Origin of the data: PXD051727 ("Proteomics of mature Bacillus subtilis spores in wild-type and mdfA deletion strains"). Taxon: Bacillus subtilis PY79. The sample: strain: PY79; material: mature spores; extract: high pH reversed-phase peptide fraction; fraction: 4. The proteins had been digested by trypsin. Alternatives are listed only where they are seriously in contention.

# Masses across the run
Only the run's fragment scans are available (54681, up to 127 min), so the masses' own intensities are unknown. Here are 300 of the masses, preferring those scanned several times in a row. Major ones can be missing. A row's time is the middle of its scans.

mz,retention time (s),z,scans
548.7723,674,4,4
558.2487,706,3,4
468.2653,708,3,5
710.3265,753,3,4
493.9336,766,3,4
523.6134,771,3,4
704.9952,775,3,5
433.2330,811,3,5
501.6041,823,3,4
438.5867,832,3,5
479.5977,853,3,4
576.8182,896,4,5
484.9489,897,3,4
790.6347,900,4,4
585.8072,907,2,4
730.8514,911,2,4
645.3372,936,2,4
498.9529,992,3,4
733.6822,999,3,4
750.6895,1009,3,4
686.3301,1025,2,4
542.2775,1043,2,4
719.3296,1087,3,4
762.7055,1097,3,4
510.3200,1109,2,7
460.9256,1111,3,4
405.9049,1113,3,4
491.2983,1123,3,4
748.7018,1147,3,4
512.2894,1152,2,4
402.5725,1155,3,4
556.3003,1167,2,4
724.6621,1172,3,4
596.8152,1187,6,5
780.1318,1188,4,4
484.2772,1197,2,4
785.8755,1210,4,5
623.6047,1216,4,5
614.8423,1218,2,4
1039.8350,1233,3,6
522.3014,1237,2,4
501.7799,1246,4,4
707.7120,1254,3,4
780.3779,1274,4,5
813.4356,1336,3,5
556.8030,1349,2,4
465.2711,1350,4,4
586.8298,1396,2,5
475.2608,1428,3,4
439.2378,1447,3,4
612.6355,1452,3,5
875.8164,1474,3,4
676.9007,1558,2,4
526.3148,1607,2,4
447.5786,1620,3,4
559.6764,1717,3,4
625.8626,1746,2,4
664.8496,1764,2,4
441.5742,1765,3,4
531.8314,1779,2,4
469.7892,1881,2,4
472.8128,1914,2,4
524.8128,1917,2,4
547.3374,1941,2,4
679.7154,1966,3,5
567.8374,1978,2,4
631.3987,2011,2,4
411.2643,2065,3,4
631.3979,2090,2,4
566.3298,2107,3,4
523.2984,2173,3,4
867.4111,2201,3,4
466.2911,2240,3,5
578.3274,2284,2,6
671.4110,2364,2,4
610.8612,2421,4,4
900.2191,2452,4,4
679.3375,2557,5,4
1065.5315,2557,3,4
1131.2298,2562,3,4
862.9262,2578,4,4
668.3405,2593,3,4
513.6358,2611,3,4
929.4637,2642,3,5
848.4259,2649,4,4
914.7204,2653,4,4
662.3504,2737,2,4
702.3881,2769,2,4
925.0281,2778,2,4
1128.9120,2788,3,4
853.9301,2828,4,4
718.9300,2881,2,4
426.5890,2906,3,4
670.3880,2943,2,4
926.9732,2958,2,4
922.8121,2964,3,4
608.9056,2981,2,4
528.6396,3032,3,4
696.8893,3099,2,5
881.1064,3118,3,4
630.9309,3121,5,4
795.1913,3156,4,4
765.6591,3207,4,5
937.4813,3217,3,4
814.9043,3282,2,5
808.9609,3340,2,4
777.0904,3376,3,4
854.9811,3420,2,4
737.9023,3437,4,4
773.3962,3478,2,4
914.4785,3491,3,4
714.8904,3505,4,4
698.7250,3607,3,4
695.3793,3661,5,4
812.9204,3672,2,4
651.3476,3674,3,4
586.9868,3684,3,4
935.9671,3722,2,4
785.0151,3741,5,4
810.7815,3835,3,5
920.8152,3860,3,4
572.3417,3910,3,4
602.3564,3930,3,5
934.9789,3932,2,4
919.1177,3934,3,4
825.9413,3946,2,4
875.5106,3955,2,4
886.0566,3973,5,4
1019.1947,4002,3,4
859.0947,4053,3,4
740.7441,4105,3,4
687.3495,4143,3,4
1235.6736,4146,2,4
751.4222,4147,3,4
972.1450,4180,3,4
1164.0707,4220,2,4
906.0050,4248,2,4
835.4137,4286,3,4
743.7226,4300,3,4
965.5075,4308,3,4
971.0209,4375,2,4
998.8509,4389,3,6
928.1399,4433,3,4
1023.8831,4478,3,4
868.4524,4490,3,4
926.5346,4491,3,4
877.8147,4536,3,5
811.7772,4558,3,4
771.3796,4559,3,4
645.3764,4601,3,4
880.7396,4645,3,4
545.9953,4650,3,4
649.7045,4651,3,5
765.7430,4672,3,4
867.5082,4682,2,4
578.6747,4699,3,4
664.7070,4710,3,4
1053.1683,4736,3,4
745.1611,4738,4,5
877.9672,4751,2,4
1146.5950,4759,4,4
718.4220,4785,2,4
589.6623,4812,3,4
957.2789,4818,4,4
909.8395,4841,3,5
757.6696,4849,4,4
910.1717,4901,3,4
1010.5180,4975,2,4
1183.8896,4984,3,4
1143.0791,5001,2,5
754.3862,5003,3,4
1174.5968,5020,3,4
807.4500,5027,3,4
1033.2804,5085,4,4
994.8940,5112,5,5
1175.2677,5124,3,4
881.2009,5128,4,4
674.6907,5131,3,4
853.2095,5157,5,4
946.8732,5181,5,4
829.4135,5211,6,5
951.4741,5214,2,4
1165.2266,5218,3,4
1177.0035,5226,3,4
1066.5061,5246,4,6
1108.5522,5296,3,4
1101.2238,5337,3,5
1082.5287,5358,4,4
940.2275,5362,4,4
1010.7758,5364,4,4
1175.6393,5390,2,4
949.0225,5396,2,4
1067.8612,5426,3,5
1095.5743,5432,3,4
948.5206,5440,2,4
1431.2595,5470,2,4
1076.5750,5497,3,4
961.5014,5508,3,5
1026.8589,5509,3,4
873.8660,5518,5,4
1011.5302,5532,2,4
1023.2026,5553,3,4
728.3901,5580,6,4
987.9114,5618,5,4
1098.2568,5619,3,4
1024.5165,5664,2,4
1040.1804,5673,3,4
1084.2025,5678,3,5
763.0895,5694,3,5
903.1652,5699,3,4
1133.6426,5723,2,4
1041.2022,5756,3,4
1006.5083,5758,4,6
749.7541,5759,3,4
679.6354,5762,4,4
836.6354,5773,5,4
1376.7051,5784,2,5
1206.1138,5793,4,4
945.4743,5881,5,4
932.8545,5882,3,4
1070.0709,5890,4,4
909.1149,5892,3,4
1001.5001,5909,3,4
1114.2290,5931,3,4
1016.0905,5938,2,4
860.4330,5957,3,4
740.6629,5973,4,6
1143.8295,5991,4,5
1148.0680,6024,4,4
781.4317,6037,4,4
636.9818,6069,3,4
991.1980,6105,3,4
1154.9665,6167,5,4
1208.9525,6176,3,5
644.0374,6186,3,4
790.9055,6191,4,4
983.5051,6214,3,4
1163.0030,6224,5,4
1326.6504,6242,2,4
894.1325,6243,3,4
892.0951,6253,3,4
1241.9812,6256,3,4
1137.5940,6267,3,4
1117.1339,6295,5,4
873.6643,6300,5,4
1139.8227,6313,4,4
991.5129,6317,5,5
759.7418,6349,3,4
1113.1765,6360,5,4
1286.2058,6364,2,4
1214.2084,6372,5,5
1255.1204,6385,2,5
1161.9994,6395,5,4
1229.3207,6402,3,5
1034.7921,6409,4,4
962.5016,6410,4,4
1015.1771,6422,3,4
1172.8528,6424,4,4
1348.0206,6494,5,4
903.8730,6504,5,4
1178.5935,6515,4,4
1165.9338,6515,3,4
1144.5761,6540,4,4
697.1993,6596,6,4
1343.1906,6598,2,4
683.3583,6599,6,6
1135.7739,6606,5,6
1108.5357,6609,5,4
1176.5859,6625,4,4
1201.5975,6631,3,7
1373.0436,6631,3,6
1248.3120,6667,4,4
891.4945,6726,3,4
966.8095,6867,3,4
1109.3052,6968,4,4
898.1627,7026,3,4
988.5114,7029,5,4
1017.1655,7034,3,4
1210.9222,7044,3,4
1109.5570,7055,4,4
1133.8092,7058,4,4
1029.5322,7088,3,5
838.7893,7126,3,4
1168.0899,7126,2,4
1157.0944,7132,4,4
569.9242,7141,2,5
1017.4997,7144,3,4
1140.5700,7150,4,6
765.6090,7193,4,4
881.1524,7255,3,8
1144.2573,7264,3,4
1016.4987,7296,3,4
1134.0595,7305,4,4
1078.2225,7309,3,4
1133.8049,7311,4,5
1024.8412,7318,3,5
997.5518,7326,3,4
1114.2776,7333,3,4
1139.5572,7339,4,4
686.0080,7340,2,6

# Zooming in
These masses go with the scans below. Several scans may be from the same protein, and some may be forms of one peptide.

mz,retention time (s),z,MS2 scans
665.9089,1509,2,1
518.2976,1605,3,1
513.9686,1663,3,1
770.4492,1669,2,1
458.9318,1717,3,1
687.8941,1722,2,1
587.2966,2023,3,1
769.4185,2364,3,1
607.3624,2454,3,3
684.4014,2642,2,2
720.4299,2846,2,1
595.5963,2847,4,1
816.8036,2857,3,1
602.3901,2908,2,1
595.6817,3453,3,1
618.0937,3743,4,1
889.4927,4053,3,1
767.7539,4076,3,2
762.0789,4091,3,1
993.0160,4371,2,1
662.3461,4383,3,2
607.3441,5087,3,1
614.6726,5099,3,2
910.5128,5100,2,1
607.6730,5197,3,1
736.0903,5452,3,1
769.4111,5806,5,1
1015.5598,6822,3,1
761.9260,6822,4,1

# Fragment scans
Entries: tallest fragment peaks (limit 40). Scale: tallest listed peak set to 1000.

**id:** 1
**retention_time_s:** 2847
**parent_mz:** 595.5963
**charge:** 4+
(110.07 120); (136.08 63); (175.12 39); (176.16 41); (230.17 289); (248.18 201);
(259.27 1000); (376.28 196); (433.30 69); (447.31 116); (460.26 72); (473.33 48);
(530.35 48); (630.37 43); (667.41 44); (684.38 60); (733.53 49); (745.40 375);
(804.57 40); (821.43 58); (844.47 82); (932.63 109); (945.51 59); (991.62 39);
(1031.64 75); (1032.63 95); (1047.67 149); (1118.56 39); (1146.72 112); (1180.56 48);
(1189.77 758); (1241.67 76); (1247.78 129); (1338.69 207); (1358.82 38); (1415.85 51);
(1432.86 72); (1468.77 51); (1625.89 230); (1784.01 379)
Labelled peaks: 230.17 [cleaved tag], 376.28 [y1], 460.26 [b2], 630.37 [b4], 733.53 [y2], 745.40 [b5], 804.57 [y3], 844.47 [b6], 932.63 [y4], 945.51 [b7], 1047.67 [y5], 1146.72 [y6], 1247.78 [y7], 1358.82 [y8-NH3], 1432.86 [y9]
Match: [TMT6plex]-TEIGDVTGQTVDQAK[TMT6plex]K[TMT6plex] at M+2 (99%)
From: Serine/threonine-protein kinase PrkC (prkC, O34507)

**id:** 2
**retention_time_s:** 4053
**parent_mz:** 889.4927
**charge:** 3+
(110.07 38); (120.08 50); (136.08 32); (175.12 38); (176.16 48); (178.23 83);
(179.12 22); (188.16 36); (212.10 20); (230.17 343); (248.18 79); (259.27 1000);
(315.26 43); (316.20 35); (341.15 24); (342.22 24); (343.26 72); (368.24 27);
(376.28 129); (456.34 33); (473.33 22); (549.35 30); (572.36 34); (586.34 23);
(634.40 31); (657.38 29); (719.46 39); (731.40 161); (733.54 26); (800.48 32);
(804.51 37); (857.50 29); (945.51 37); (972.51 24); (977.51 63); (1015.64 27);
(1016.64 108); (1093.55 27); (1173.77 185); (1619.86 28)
Labelled peaks: 120.08 [imm. F], 230.17 [cleaved tag], 315.26 [a1], 343.26 [b1], 376.28 [y1], 456.34 [b2], 731.40 [b4], 733.54 [y2], 972.51 [b7], 1173.77 [y6]
Match: [TMT6plex]-LLC[Carbamidomethyl]DPSGFQEDPTEIK[TMT6plex]K[TMT6plex] at M+2 (90%)
From: Pullulanase (amyX, C0SPA0)

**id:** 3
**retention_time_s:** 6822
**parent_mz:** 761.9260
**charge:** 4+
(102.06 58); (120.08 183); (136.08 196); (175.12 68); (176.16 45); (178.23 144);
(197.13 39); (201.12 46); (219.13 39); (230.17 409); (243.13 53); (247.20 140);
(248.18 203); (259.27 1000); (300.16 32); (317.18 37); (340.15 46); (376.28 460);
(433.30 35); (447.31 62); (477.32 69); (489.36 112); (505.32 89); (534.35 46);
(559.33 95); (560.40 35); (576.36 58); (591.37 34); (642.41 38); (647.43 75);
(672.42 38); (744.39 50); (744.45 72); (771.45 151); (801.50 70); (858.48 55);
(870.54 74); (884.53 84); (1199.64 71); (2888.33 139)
Labelled peaks: 102.06 [imm. E], 120.08 [imm. F], 230.17 [cleaved tag], 300.16 [int ADL], 376.28 [y1], 489.36 [y2], 642.41 [b4], 771.45 [b5], 801.50 [y5], 858.48 [y13-NH3++], 884.53 [b6], 1199.64 [b9]
Match: [TMT6plex]-ALVEELEADLLIFNDELSPSQLK[TMT6plex] (90%)
From: GTPase HflX (hflX, P94478)

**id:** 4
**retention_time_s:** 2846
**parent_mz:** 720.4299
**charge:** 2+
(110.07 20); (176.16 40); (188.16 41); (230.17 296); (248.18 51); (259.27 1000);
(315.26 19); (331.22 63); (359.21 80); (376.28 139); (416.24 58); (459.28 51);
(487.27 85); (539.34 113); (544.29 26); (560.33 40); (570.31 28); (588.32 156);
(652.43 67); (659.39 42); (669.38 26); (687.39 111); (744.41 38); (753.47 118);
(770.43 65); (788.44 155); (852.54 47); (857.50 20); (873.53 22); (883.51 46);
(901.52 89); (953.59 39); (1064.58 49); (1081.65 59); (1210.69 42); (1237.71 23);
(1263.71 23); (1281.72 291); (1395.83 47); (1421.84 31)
Labelled peaks: 230.17 [cleaved tag], 331.22 [a1], 359.21 [b1], 376.28 [y1], 416.24 [b2], 459.28 [a3], 487.27 [b3], 539.34 [y2], 560.33 [a4], 570.31 [b4-H2O], 588.32 [b4], 652.43 [y3], 659.39 [a5], 669.38 [b5-H2O], 687.39 [b5], 753.47 [y4], 770.43 [b6-H2O], 788.44 [b6], 852.54 [y5], 873.53 [a7], 883.51 [b7-H2O], 901.52 [b7], 953.59 [y6], 1064.58 [b8], 1081.65 [y8]
Match: [TMT6plex]-EGATVTLYK[TMT6plex] (99%)
From: Serine/threonine-protein kinase PrkC (prkC, O34507)

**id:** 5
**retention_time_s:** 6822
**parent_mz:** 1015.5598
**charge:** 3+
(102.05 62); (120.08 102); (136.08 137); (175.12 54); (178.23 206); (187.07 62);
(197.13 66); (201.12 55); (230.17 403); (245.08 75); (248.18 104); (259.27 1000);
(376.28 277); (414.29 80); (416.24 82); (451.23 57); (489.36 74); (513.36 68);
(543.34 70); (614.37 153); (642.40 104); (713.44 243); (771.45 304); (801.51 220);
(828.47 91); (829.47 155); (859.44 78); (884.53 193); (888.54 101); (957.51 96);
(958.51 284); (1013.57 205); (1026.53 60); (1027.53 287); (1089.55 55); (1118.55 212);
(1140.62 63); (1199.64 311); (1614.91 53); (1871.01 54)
The same neutral mass as scan 3, at another charge and at about the same time. The peaks in common include that scan's b4, b5, b6, b9, y1, y2 and y5.
Labelled peaks: 102.05 [imm. E], 120.08 [imm. F], 230.17 [cleaved tag], 376.28 [y1], 414.29 [b2], 489.36 [y2], 513.36 [b3], 642.40 [b4], 771.45 [b5], 801.51 [y5], 884.53 [b6], 888.54 [y6], 1013.57 [b7], 1199.64 [b9]
Match: [TMT6plex]-ALVEELEADLLIFNDELSPSQLK[TMT6plex] (90%)
From: GTPase HflX (hflX, P94478)

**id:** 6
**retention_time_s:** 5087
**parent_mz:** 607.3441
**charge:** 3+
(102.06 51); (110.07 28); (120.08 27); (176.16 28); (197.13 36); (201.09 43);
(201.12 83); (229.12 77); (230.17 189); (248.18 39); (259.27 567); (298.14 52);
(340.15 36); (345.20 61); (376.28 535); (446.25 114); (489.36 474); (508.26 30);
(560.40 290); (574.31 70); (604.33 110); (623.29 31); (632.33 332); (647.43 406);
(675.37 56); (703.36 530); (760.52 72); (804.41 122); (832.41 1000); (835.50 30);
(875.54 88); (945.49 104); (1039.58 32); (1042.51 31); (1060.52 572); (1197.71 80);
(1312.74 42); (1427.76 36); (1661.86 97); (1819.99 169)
Labelled peaks: 102.06 [imm. E], 201.09 [int AE], 201.12 [int LS], 229.12 [int ID], 230.17 [cleaved tag], 345.20 [b1], 376.28 [y1], 446.25 [b2], 489.36 [y2], 560.40 [y3], 604.33 [a3], 632.33 [b3], 647.43 [y4], 675.37 [a4], 703.36 [b4], 760.52 [y5], 804.41 [a5], 832.41 [b5], 875.54 [y6], 945.49 [b6], 1042.51 [b7-H2O], 1060.52 [b7]
Match: [TMT6plex]-DTWAEIDLSAIK[TMT6plex] (99%)
From: Alanine racemase 1 (alr1, P10725)

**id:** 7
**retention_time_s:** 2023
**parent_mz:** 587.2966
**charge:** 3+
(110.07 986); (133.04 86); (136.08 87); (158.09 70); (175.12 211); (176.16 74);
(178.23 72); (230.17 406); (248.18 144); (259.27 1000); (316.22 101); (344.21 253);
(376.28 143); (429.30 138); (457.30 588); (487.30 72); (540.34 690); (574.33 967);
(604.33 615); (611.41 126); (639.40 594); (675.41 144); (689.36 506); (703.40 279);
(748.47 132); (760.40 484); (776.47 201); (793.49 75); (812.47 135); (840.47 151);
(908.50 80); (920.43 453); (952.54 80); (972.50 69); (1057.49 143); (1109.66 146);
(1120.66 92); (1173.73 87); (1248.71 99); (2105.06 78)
Labelled peaks: 110.07 [imm. H], 133.04 [imm. C(cam)], 158.09 [y1-NH3], 175.12 [y1], 230.17 [cleaved tag], 316.22 [a1], 344.21 [b1], 429.30 [a2], 457.30 [b2], 487.30 [y5], 540.34 [b3-CH4SO], 574.33 [y6], 604.33 [b3], 639.40 [b4-CH4SO], 675.41 [a4], 689.36 [y7], 703.40 [b4], 760.40 [y8], 776.47 [b5-CH4SO], 812.47 [a5], 840.47 [b5], 920.43 [y9], 1057.49 [y10]
Match: [TMT6plex]-NLM[Oxidation]VHC[Carbamidomethyl]AN[Deamidated]SAAGLR (99%)
From: Alanine racemase 1 (alr1, P10725)

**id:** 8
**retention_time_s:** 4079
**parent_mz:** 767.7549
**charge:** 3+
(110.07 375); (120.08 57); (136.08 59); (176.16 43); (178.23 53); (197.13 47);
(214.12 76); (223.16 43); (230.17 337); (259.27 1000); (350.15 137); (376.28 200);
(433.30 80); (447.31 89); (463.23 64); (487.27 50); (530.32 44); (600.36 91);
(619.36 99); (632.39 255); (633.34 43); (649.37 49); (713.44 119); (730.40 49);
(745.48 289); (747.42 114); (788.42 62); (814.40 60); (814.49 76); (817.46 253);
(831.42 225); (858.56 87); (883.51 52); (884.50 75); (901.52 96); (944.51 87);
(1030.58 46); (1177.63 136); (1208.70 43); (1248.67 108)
Labelled peaks: 110.07 [imm. H], 120.08 [imm. F], 230.17 [cleaved tag], 376.28 [y1], 433.30 [y2], 487.27 [b2], 600.36 [b3], 649.37 [y4], 713.44 [b4], 814.49 [b5], 817.46 [y6], 883.51 [b6-H2O], 884.50 [b6-NH3], 901.52 [b6], 1030.58 [b7-H2O], 1177.63 [b8], 1248.67 [b9]
Match: [TMT6plex]-QELLTSFEAHVPASEGK[TMT6plex] (99%)
From: GTPase HflX (hflX, P94478)

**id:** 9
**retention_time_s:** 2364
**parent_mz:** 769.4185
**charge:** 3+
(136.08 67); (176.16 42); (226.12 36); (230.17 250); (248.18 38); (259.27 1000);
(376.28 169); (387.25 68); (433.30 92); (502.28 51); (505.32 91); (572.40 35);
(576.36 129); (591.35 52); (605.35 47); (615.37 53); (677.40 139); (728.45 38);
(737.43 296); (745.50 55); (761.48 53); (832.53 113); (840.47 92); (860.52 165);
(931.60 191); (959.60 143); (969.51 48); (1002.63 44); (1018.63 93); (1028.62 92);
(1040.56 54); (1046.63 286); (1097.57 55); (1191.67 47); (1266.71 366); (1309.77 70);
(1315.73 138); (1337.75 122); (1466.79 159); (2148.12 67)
Labelled peaks: 136.08 [imm. Y], 230.17 [cleaved tag], 376.28 [y1], 387.25 [b3++], 505.32 [y2], 576.36 [y3], 605.35 [b7++], 677.40 [y4], 745.50 [a3], 832.53 [a4], 840.47 [y5], 860.52 [b4], 931.60 [a5], 959.60 [b5], 969.51 [y6], 1018.63 [a6], 1028.62 [b6-H2O], 1046.63 [b6], 1097.57 [y8], 1191.67 [b7-H2O], 1266.71 [b8], 1337.75 [b9], 1466.79 [b10]
Match: [TMT6plex]-K[TMT6plex]GESVSYGAEYTAEK[TMT6plex] (99%)
From: Alanine racemase 1 (alr1, P10725)

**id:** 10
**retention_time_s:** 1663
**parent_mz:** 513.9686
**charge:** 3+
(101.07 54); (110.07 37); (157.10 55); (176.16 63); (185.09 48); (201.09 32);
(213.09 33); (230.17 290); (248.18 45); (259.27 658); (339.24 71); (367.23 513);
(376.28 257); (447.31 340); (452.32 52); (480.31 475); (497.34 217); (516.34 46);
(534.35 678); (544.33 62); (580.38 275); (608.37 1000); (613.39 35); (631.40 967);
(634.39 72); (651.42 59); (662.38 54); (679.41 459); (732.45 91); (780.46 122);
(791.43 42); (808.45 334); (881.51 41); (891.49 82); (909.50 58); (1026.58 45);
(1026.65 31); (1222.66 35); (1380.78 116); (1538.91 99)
Labelled peaks: 101.07 [imm. Q], 110.07 [imm. H], 157.10 [int PS-CO], 185.09 [int PS], 201.09 [int AE], 230.17 [cleaved tag], 339.24 [a1], 367.23 [b1], 376.28 [y1], 447.31 [y2], 452.32 [a2], 480.31 [b2], 516.34 [y3-H2O], 534.35 [y3], 580.38 [a3], 608.37 [b3], 613.39 [y4-H2O], 631.40 [y4], 651.42 [a4], 662.38 [b4-NH3], 679.41 [b4], 732.45 [y5], 780.46 [a5], 791.43 [b5-NH3], 808.45 [b5], 881.51 [a6], 891.49 [b6-H2O], 909.50 [b6]
Match: [TMT6plex]-HLQAETPSAK[TMT6plex] (99%)
From: Serine/threonine-protein kinase PrkC (prkC, O34507)

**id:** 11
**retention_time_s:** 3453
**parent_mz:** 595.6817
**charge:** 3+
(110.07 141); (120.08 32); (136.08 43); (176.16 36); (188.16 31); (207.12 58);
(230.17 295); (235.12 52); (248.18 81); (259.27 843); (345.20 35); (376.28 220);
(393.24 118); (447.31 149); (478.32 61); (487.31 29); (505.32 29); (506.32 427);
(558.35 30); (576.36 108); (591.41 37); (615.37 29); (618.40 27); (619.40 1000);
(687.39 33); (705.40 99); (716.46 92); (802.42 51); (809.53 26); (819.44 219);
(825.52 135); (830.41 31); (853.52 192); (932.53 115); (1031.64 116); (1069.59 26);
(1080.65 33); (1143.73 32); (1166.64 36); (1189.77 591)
Labelled peaks: 110.07 [imm. H], 136.08 [imm. Y], 207.12 [int PH-CO], 230.17 [cleaved tag], 235.12 [int PH], 376.28 [y1], 393.24 [b1], 447.31 [y2], 478.32 [a2], 506.32 [b2], 558.35 [y3-H2O], 576.36 [y3], 591.41 [a3], 619.40 [b3], 687.39 [y4-H2O], 705.40 [y4], 716.46 [b4], 802.42 [y5-NH3], 819.44 [y5], 825.52 [a5], 853.52 [b5], 932.53 [y6], 1069.59 [y7], 1080.65 [b7], 1166.64 [y8]
Match: [TMT6plex]-YILPHLNEEAK[TMT6plex] (99%)
From: Uncharacterized lipoprotein YfjD (yfjD, O31555)

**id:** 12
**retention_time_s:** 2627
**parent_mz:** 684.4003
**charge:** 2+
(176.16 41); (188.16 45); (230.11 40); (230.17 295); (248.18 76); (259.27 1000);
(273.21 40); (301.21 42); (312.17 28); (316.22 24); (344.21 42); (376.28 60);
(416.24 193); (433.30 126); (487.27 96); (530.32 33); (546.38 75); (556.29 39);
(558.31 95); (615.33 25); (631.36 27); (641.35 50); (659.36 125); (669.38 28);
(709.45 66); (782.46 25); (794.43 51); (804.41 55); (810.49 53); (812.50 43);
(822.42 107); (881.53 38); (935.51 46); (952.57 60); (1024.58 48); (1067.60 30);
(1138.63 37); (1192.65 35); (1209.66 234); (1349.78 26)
Labelled peaks: 230.17 [cleaved tag], 273.21 [a1], 301.21 [b1], 376.28 [y1], 416.24 [b2], 433.30 [y2], 487.27 [b3], 530.32 [a4], 546.38 [y3], 558.31 [b4], 631.36 [a5], 641.35 [b5-H2O], 659.36 [b5], 709.45 [y4], 794.43 [a6], 804.41 [b6-H2O], 810.49 [y5], 822.42 [b6], 881.53 [y6], 935.51 [b7], 952.57 [y7], 1067.60 [y8]
Match: [TMT6plex]-ADAATYIGK[TMT6plex] (99%)
From: GTPase HflX (hflX, P94478)

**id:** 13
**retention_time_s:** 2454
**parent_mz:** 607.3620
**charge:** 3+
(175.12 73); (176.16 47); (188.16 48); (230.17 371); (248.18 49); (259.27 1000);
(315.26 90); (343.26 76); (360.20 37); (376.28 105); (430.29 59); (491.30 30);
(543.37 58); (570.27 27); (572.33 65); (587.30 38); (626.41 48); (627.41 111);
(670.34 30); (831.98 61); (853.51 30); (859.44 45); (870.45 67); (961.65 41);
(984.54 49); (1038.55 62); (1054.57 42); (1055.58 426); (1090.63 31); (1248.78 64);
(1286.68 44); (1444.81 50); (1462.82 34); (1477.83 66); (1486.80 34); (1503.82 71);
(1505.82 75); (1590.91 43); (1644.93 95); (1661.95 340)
Labelled peaks: no assignments
Match: not identified

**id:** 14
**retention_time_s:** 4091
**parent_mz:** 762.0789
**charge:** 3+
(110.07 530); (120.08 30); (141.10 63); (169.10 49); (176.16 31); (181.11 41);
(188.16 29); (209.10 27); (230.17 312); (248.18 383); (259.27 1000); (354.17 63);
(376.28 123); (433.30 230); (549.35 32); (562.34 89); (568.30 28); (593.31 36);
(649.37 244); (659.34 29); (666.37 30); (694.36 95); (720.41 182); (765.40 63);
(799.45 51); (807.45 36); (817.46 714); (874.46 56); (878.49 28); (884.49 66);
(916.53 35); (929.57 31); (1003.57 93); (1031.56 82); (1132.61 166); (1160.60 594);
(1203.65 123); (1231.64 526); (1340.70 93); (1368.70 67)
Relative to scan 8, this peptide measures about 17.03 Da lighter. The peaks in common include that scan's y1, y2, y4 and y6. Shifted by that mass: that scan's b6 to 884.49, b8 to 1160.60, b9 to 1231.64.
Labelled peaks: 110.07 [imm. H], 120.08 [imm. F], 141.10 [int PA-CO], 169.10 [int PA], 181.11 [int AH-CO], 209.10 [int AH], 230.17 [cleaved tag], 376.28 [y1], 433.30 [y2], 562.34 [y3], 649.37 [y4], 720.41 [y5], 799.45 [y6-H2O], 817.46 [y6], 884.49 [b6], 916.53 [y7], 1003.57 [a7], 1031.56 [b7], 1132.61 [a8], 1160.60 [b8], 1203.65 [a9], 1231.64 [b9], 1340.70 [a10], 1368.70 [b10]
Match: [TMT6plex]-Q[Ammonia-loss]ELLTSFEAHVPASEGK[TMT6plex] (65%)
From: GTPase HflX (hflX, P94478), if the peptide is right

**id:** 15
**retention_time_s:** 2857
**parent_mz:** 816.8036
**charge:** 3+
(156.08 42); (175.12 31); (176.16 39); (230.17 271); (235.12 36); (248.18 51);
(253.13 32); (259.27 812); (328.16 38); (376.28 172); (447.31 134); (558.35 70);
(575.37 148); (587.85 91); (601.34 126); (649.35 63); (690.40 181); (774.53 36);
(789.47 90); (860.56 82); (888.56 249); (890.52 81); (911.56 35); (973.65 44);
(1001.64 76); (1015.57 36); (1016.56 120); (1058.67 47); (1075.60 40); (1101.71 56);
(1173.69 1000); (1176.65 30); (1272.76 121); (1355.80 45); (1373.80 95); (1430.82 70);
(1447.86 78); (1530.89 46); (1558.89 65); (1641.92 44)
Labelled peaks: 230.17 [cleaved tag], 376.28 [y1], 447.31 [y2], 558.35 [y3-NH3], 575.37 [y3], 690.40 [y4], 789.47 [y5], 860.56 [a4], 888.56 [b4], 890.52 [y6], 973.65 [a5], 1001.64 [b5], 1058.67 [b6], 1075.60 [y8], 1173.69 [b7], 1176.65 [y9], 1272.76 [b8], 1355.80 [b9-H2O], 1373.80 [b9], 1430.82 [b10], 1530.89 [a11], 1558.89 [b11], 1641.92 [b12-H2O]
Match: [TMT6plex]-AK[TMT6plex]TEIGDVTGQTVDQAK[TMT6plex] (99%)
From: Serine/threonine-protein kinase PrkC (prkC, O34507)

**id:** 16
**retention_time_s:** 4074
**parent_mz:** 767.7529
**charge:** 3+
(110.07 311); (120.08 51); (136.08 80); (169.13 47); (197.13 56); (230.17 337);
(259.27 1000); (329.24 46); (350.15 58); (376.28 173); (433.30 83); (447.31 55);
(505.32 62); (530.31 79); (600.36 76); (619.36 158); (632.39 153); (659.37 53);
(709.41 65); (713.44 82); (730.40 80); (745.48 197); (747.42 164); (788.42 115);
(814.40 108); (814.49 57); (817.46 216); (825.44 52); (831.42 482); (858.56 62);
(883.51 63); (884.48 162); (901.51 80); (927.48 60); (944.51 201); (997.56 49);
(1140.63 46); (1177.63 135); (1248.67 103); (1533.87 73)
The same precursor as scan 8 and at about the same time. Recurring here: that scan's b4, b5, b6, b8, b9, y1, y2 and y6.
Labelled peaks: 110.07 [imm. H], 120.08 [imm. F], 230.17 [cleaved tag], 376.28 [y1], 433.30 [y2], 600.36 [b3], 713.44 [b4], 814.49 [b5], 817.46 [y6], 883.51 [b6-H2O], 901.51 [b6], 1177.63 [b8], 1248.67 [b9]
Match: [TMT6plex]-QELLTSFEAHVPASEGK[TMT6plex] (99%)
From: GTPase HflX (hflX, P94478)

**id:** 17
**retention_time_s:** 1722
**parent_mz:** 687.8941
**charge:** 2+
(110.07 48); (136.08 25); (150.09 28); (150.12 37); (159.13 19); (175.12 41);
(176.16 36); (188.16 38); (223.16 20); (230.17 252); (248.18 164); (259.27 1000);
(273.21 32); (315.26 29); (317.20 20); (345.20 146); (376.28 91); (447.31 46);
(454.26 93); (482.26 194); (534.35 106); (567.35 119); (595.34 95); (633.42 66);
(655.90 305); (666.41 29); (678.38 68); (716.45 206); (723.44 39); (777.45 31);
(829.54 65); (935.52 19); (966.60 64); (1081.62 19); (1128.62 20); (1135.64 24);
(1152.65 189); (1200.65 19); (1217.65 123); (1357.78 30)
Labelled peaks: 110.07 [imm. H], 230.17 [cleaved tag], 317.20 [a1], 345.20 [b1], 376.28 [y1], 447.31 [y2], 454.26 [a2], 482.26 [b2], 534.35 [y3], 567.35 [a3], 595.34 [b3], 633.42 [y4], 655.90 [precursor-CH4SO++], 678.38 [b4-CH4SO], 716.45 [y5-CH4SO], 777.45 [b5-CH4SO], 829.54 [y6-CH4SO], 935.52 [b7-CH4SO], 966.60 [y7-CH4SO]
Match: [TMT6plex]-DHIM[Oxidation]VSAK[TMT6plex] (99%)
From: GTPase HflX (hflX, P94478)

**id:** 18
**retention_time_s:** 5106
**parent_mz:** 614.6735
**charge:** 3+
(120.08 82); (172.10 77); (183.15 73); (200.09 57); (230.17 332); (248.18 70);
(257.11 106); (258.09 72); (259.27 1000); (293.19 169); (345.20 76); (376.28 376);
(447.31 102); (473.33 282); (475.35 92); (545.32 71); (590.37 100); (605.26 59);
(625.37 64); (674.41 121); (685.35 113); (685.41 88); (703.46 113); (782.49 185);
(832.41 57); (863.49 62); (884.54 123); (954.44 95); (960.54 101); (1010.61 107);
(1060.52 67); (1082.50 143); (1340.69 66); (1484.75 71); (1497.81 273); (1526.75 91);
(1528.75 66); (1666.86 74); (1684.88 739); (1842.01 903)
Labelled peaks: 230.17 [cleaved tag], 345.20 [b1], 376.28 [y1], 685.35 [b4-H2O], 832.41 [b5], 1010.61 [y7], 1082.50 [b7], 1497.81 [y11], 1842.01 [precursor]
Match: [TMT6plex]-DTWAEIDLSAIK[TMT6plex] + a sodium ion in place of a proton (+21.982 Da) (site open) (40%)
From: Alanine racemase 1 (alr1, P10725), if the peptide is right

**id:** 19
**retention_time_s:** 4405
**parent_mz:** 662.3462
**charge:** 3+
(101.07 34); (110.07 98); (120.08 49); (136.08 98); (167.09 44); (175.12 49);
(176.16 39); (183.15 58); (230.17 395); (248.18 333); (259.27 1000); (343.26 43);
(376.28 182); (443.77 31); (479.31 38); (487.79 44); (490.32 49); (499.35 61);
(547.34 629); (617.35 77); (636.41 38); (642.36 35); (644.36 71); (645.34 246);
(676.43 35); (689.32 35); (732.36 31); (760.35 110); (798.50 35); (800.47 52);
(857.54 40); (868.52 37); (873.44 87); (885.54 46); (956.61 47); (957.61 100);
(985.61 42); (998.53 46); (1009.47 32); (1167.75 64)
Labelled peaks: 136.08 [imm. Y], 175.12 [y1], 230.17 [cleaved tag], 343.26 [b1], 800.47 [b5]
Match: [TMT6plex]-LETINYEVAC[Carbamidomethyl]TISSR (60%)
From: Alanine racemase 1 (alr1, P10725), if the peptide is right

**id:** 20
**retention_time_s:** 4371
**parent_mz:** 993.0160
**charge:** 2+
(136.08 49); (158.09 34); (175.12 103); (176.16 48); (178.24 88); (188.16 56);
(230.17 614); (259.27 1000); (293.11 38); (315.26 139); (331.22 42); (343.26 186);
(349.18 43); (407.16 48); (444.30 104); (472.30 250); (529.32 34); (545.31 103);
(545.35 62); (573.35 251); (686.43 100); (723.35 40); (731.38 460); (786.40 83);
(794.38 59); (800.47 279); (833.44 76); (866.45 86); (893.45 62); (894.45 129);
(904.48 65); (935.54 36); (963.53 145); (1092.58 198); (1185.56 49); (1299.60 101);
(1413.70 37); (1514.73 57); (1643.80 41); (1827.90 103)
Labelled peaks: 136.08 [imm. Y], 158.09 [y1-NH3], 175.12 [y1], 230.17 [cleaved tag], 293.11 [int YE], 315.26 [a1], 343.26 [b1], 349.18 [y3], 407.16 [int NYE], 444.30 [a2], 472.30 [b2], 545.35 [a3], 573.35 [b3], 686.43 [b4], 723.35 [y6], 794.38 [y7], 800.47 [b5], 893.45 [y8], 935.54 [a6], 963.53 [b6], 1092.58 [b7], 1185.56 [y10], 1299.60 [y11]
Match: [TMT6plex]-LETINYEVAC[Carbamidomethyl]TISSR (99%)
From: Alanine racemase 1 (alr1, P10725)

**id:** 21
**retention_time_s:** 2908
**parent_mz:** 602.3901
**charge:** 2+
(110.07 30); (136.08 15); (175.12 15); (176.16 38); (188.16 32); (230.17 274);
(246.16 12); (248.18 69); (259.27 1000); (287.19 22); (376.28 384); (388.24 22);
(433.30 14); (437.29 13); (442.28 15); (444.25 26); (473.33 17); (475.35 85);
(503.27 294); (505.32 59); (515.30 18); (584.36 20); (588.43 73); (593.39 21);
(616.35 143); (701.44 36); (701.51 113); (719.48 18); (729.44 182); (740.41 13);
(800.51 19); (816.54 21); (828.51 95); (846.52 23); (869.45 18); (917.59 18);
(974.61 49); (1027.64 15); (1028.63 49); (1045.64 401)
Labelled peaks: 230.17 [cleaved tag], 287.19 [b1], 376.28 [y1], 388.24 [b2], 475.35 [y2], 503.27 [b3], 588.43 [y3], 593.39 [precursor-H2O++], 616.35 [b4], 701.44 [a5], 701.51 [y4], 729.44 [b5], 800.51 [a6], 816.54 [y5], 828.51 [b6], 917.59 [y6]
Match: [TMT6plex]-GTDILVK[TMT6plex] (99%)
From: Alanine racemase 1 (alr1, P10725)

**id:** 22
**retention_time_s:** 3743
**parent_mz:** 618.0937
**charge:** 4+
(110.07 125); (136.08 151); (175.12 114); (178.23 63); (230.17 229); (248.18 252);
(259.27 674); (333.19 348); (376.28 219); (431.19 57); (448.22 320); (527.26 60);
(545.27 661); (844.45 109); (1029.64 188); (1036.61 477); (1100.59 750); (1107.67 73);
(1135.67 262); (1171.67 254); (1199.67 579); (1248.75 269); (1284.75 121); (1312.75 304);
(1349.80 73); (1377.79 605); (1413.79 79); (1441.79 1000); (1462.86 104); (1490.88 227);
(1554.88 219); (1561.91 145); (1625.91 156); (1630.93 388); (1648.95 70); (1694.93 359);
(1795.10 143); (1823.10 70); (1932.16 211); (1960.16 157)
Labelled peaks: 110.07 [imm. H], 175.12 [y1], 230.17 [cleaved tag], 333.19 [y3], 431.19 [y4-NH3], 448.22 [y4], 527.26 [y5-H2O], 545.27 [y5], 844.45 [y8], 1100.59 [b5], 1135.67 [b6-CH4SO], 1171.67 [a6], 1199.67 [b6], 1248.75 [b7-CH4SO], 1284.75 [a7], 1312.75 [b7], 1377.79 [b8-CH4SO], 1413.79 [a8], 1441.79 [b8], 1490.88 [b9-CH4SO], 1554.88 [b9], 1561.91 [b10-CH4SO], 1625.91 [b10], 1648.95 [b11-CH4SO], 1694.93 [b11-H2O]
Match: [TMT6plex]-M[Oxidation]HNK[TMT6plex]DVIELASIVPN[Deamidated]GTR (95%)
From: Putative L,D-transpeptidase YkuD (ykuD, O34816)

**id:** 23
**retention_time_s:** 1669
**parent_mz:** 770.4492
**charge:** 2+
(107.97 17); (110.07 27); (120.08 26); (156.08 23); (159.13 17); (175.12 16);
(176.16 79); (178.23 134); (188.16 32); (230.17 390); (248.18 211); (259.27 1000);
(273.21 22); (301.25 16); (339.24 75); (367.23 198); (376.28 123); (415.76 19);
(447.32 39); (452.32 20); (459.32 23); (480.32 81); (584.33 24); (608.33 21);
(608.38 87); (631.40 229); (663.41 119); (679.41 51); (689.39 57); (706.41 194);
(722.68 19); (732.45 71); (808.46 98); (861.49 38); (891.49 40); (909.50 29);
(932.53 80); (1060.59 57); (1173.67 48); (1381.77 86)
Same neutral mass as scan 10, in a different charge state and at about the same time. Recurring here: that scan's b3, b4, b5, b6, y1, y2, y4 and y5.
Labelled peaks: 110.07 [imm. H], 230.17 [cleaved tag], 339.24 [a1], 367.23 [b1], 376.28 [y1], 447.32 [y2], 452.32 [a2], 480.32 [b2], 608.38 [b3], 631.40 [y4], 679.41 [b4], 732.45 [y5], 808.46 [b5], 861.49 [y6], 891.49 [b6-H2O], 909.50 [b6], 932.53 [y7], 1060.59 [y8], 1173.67 [y9]
Match: [TMT6plex]-HLQAETPSAK[TMT6plex] (99%)
From: Serine/threonine-protein kinase PrkC (prkC, O34507)

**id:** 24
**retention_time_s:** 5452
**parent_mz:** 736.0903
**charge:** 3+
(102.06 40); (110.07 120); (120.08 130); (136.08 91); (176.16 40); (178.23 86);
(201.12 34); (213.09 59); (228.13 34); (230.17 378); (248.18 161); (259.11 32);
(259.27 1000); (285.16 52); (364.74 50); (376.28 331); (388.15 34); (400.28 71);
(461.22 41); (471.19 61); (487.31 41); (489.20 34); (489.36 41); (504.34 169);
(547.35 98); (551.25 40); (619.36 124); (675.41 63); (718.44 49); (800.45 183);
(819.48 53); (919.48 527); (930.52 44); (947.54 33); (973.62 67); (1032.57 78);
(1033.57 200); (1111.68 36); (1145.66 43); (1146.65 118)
Labelled peaks: 102.06 [imm. E], 120.08 [imm. F], 230.17 [cleaved tag], 376.28 [y1], 400.28 [b2], 487.31 [y2-NH3], 504.34 [y2], 547.35 [b3], 619.36 [y3], 675.41 [b4], 718.44 [y4], 819.48 [y5], 919.48 [b6], 930.52 [y6-NH3], 947.54 [y6], 1032.57 [b7], 1033.57 [b7 isotope], 1145.66 [b8]
Match: [TMT6plex]-GIFQEDILIQTVDQK[TMT6plex] at M+1 (99%)
From: Uncharacterized lipoprotein YfjD (yfjD, O31555)

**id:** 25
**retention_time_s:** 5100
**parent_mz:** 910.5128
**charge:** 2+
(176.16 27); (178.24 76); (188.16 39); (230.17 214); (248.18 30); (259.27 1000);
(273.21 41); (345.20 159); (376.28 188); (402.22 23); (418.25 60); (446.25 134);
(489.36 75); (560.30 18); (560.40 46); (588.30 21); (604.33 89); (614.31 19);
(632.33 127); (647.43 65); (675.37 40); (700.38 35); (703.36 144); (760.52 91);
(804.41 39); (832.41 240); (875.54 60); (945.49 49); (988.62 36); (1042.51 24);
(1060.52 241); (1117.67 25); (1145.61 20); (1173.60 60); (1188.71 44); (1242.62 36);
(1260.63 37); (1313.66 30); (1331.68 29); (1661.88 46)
The same neutral mass as scan 6, at another charge and at about the same time. The peaks in common include scan 6's b6, b7, y1, y2, y3, y4, y5 and y6.
Labelled peaks: 230.17 [cleaved tag], 345.20 [b1], 376.28 [y1], 418.25 [a2], 446.25 [b2], 489.36 [y2], 560.40 [y3], 604.33 [a3], 614.31 [b3-H2O], 632.33 [b3], 647.43 [y4], 675.37 [a4], 703.36 [b4], 760.52 [y5], 804.41 [a5], 832.41 [b5], 875.54 [y6], 945.49 [b6], 988.62 [y7], 1042.51 [b7-H2O], 1060.52 [b7], 1117.67 [y8], 1145.61 [a8], 1173.60 [b8], 1188.71 [y9], 1242.62 [b9-H2O], 1260.63 [b9], 1313.66 [b10-H2O], 1331.68 [b10]
Match: [TMT6plex]-DTWAEIDLSAIK[TMT6plex] (99%)
From: Alanine racemase 1 (alr1, P10725)

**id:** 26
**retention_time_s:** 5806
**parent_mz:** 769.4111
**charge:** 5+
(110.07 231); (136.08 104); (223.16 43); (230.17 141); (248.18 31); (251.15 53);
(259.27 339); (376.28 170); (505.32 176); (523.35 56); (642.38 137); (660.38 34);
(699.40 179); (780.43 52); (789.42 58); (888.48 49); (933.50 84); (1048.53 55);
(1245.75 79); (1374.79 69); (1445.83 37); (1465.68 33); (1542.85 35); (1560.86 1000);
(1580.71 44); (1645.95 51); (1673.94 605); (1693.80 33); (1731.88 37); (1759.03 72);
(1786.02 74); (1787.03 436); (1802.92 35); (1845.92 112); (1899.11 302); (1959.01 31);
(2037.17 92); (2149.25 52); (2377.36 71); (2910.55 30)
Labelled peaks: 110.07 [imm. H], 136.08 [imm. Y], 223.16 [int LH-CO], 230.17 [cleaved tag], 251.15 [int LH], 376.28 [y1], 505.32 [y2], 642.38 [y3], 660.38 [b4], 699.40 [y4], 789.42 [b5], 933.50 [y6], 1048.53 [y7], 1245.75 [b7], 1374.79 [b8], 1445.83 [b9], 1465.68 [y11], 1542.85 [b10-H2O], 1560.86 [b10], 1580.71 [y12], 1645.95 [a11], 1673.94 [b11], 1693.80 [y13], 1759.03 [a12], 1787.03 [b12], 2037.17 [b14], 2910.55 [b22]
Match: [TMT6plex]-STLEEVK[TMT6plex]EADLILHLIDSSNEDYAGHEK[TMT6plex] (99%)
From: GTPase HflX (hflX, P94478)

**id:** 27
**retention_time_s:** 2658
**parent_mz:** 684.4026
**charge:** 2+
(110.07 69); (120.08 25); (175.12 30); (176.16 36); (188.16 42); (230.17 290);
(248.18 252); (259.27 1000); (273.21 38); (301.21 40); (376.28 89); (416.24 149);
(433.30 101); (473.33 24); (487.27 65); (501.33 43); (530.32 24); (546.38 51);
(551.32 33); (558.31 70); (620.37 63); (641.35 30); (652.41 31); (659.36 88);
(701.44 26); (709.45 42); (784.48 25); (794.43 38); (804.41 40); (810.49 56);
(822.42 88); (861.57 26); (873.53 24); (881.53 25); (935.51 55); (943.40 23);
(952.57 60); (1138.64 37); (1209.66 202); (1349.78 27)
Same precursor as scan 12. Shared peaks include that scan's b7, y1, y2, y3, y4, y5, y6 and y7.
Labelled peaks: 230.17 [cleaved tag], 273.21 [a1], 301.21 [b1], 376.28 [y1], 416.24 [b2], 433.30 [y2], 487.27 [b3], 530.32 [a4], 546.38 [y3], 558.31 [b4], 641.35 [b5-H2O], 659.36 [b5], 709.45 [y4], 794.43 [a6], 804.41 [b6-H2O], 810.49 [y5], 822.42 [b6], 881.53 [y6], 935.51 [b7], 952.57 [y7]
Match: [TMT6plex]-ADAATYIGK[TMT6plex] (99%)
From: GTPase HflX (hflX, P94478)

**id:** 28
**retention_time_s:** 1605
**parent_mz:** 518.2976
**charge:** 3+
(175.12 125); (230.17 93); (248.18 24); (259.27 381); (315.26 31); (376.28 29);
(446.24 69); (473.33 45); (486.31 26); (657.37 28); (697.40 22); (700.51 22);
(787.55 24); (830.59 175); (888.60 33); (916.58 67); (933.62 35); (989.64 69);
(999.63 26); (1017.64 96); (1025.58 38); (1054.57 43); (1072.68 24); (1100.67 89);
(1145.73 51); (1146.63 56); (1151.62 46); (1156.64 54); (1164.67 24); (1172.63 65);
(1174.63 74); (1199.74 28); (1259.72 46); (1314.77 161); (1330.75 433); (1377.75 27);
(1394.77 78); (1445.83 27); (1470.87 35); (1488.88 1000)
Labelled peaks: 175.12 [y1], 230.17 [cleaved tag], 315.26 [a1], 700.51 [b2], 787.55 [b3], 888.60 [a4], 916.58 [b4], 989.64 [a5], 999.63 [b5-H2O], 1017.64 [b5], 1100.67 [b6-CH4SO], 1146.63 [y8-CH4SO], 1164.67 [b6], 1199.74 [b7-CH4SO], 1314.77 [b8-CH4SO]
Match: [TMT6plex]-IK[TMT6plex]SETM[Oxidation]VDR (90%)
From: GTPase HflX (hflX, P94478)

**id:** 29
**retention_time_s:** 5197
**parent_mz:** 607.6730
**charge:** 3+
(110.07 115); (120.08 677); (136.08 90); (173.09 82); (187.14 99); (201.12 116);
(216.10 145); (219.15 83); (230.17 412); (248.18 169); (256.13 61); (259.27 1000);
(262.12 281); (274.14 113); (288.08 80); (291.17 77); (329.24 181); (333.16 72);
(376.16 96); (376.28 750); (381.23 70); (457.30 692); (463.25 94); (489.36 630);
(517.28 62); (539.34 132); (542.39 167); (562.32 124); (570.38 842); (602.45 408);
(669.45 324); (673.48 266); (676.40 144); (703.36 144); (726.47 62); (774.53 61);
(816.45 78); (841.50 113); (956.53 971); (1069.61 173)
Labelled peaks: 230.17 [cleaved tag], 376.28 [y1], 489.36 [y2], 542.39 [y3-H2O], 703.36 [b4]
Match: [TMT6plex]-DTWAEIDLSAIK[TMT6plex] at M+1 (30%)
From: Alanine racemase 1 (alr1, P10725), if the peptide is right

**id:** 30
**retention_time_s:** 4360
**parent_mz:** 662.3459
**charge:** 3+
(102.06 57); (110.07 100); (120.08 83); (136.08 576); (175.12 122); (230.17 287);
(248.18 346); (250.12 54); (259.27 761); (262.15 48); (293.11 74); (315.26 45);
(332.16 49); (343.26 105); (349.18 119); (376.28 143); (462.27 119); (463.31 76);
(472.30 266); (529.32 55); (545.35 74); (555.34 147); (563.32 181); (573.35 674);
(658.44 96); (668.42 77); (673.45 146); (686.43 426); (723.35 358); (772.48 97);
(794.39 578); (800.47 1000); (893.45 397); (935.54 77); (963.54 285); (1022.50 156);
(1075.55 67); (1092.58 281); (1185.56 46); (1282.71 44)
The same neutral mass as scan 20, in a different charge state and at about the same time. Shared peaks include that scan's b6, b7, y1, y3, y6, y7, y8 and y10.
Labelled peaks: 102.06 [imm. E], 136.08 [imm. Y], 175.12 [y1], 230.17 [cleaved tag], 262.15 [y2], 293.11 [int YE], 315.26 [a1], 332.16 [y3-NH3], 343.26 [b1], 349.18 [y3], 462.27 [y4], 472.30 [b2], 545.35 [a3], 555.34 [b3-H2O], 563.32 [y5], 573.35 [b3], 658.44 [a4], 668.42 [b4-H2O], 686.43 [b4], 723.35 [y6], 772.48 [a5], 794.39 [y7], 800.47 [b5], 893.45 [y8], 935.54 [a6], 963.54 [b6], 1022.50 [y9], 1075.55 [b7-NH3], 1092.58 [b7], 1185.56 [y10]
Match: [TMT6plex]-LETINYEVAC[Carbamidomethyl]TISSR (99%)
From: Alanine racemase 1 (alr1, P10725)

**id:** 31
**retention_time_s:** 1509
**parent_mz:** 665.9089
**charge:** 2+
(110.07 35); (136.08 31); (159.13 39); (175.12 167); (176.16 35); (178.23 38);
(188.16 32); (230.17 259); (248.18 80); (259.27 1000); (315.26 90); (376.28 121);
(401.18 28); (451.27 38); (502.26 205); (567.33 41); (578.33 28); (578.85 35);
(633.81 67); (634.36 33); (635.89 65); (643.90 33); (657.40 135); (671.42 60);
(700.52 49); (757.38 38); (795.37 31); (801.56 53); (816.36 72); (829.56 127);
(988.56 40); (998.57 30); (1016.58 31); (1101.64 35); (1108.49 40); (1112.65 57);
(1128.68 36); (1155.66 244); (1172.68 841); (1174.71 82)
Labelled peaks: 175.12 [y1], 230.17 [cleaved tag], 315.26 [a1], 502.26 [y4], 578.85 [b6++], 657.40 [precursor-NH3++], 700.52 [b2], 801.56 [a3], 829.56 [b3], 988.56 [y6]
Match: [TMT6plex]-IK[TMT6plex]EPTER (95%)
From: Serine/threonine-protein kinase PrkC (prkC, O34507)

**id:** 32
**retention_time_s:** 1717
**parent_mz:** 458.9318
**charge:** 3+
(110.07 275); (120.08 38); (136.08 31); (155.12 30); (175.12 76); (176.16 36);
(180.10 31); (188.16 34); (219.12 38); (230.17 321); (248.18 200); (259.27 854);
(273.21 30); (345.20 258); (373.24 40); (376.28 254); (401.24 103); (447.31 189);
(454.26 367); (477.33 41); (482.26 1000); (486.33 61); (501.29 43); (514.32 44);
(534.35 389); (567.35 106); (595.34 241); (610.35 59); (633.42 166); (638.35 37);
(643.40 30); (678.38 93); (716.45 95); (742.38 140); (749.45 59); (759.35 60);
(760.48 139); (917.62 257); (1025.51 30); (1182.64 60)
Same neutral mass as scan 17, at another charge and at about the same time. The peaks in common include scan 17's b1, b2, b3, y1, y2, y3 and y4.
Labelled peaks: 110.07 [imm. H], 230.17 [cleaved tag], 345.20 [b1], 376.28 [y1], 447.31 [y2], 454.26 [a2], 482.26 [b2], 534.35 [y3], 567.35 [a3], 595.34 [b3], 633.42 [y4], 678.38 [b4-CH4SO], 716.45 [y5-CH4SO], 742.38 [b4]
Match: [TMT6plex]-DHIM[Oxidation]VSAK[TMT6plex] (99%)
From: GTPase HflX (hflX, P94478)

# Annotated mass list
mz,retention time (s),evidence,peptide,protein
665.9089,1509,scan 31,[TMT6plex]-IK[TMT6plex]EPTER,prkC
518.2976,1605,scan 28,[TMT6plex]-IK[TMT6plex]SETM[Oxidation]VDR,hflX
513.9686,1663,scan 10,[TMT6plex]-HLQAETPSAK[TMT6plex],prkC
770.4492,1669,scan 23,[TMT6plex]-HLQAETPSAK[TMT6plex],prkC
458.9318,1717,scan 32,[TMT6plex]-DHIM[Oxidation]VSAK[TMT6plex],hflX
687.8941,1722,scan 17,[TMT6plex]-DHIM[Oxidation]VSAK[TMT6plex],hflX
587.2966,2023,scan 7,[TMT6plex]-NLM[Oxidation]VHC[Carbamidomethyl]AN[Deamidated]SAAGLR,alr1
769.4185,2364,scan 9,[TMT6plex]-K[TMT6plex]GESVSYGAEYTAEK[TMT6plex],alr1
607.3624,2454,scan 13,unknown,-
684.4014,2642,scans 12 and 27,[TMT6plex]-ADAATYIGK[TMT6plex],hflX
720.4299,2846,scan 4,[TMT6plex]-EGATVTLYK[TMT6plex],prkC
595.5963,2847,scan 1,[TMT6plex]-TEIGDVTGQTVDQAK[TMT6plex]K[TMT6plex] at M+2,prkC
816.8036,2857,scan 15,[TMT6plex]-AK[TMT6plex]TEIGDVTGQTVDQAK[TMT6plex],prkC
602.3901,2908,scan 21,[TMT6plex]-GTDILVK[TMT6plex],alr1
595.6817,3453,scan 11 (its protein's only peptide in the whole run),[TMT6plex]-YILPHLNEEAK[TMT6plex],yfjD (rests on one peptide)
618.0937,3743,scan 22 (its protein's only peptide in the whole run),[TMT6plex]-M[Oxidation]HNK[TMT6plex]DVIELASIVPN[Deamidated]GTR,ykuD (rests on one peptide)
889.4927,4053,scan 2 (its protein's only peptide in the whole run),[TMT6plex]-LLC[Carbamidomethyl]DPSGFQEDPTEIK[TMT6plex]K[TMT6plex] at M+2,amyX (rests on one peptide)
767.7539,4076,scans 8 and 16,[TMT6plex]-QELLTSFEAHVPASEGK[TMT6plex],hflX
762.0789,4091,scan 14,[TMT6plex]-Q[Ammonia-loss]ELLTSFEAHVPASEGK[TMT6plex] (uncertain),"hflX, if the peptide is right"
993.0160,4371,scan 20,[TMT6plex]-LETINYEVAC[Carbamidomethyl]TISSR,alr1
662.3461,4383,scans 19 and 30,[TMT6plex]-LETINYEVAC[Carbamidomethyl]TISSR,alr1
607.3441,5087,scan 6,[TMT6plex]-DTWAEIDLSAIK[TMT6plex],alr1
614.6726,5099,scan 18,"[TMT6plex]-DTWAEIDLSAIK[TMT6plex], carrying a sodium ion in place of a proton (+21.982 Da) at an undetermined site (only a guess)","alr1, if the peptide is right"
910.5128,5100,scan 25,[TMT6plex]-DTWAEIDLSAIK[TMT6plex],alr1
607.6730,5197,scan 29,[TMT6plex]-DTWAEIDLSAIK[TMT6plex] at M+1 (only a guess),"alr1, if the peptide is right"
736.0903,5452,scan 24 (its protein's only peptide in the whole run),[TMT6plex]-GIFQEDILIQTVDQK[TMT6plex] at M+1,yfjD (rests on one peptide)
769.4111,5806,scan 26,[TMT6plex]-STLEEVK[TMT6plex]EADLILHLIDSSNEDYAGHEK[TMT6plex],hflX
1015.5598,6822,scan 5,[TMT6plex]-ALVEELEADLLIFNDELSPSQLK[TMT6plex],hflX
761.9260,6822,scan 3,[TMT6plex]-ALVEELEADLLIFNDELSPSQLK[TMT6plex],hflX

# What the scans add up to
- Scans 1, 4, 10, 15, 23 and 31: 5 peptides of Serine/threonine-protein kinase PrkC (prkC, O34507). These scans cover residues 222-231, 414-422, 427-444 and 608-614 of its 648 residues.
- Scans 3, 5, 8, 12, 16, 17, 26, 27, 28 and 32: 6 peptides of GTPase HflX (hflX, P94478). These scans cover residues 55-63, 71-93, 272-299, 336-343, 361-377 and 382-390 of its 420 residues. Scan 14 may belong here too.
- Scans 6, 7, 9, 20, 21, 25 and 30: 5 peptides of Alanine racemase 1 (alr1, P10725). These scans cover residues 9-20, 197-210, 260-274, 295-301 and 350-364 of its 389 residues. Scans 18, 19 and 29 may belong here too.
- Scans 11 and 24: 2 peptides of Uncharacterized lipoprotein YfjD (yfjD, O31555). These scans cover residues 114-128 and 150-160 of its 185 residues.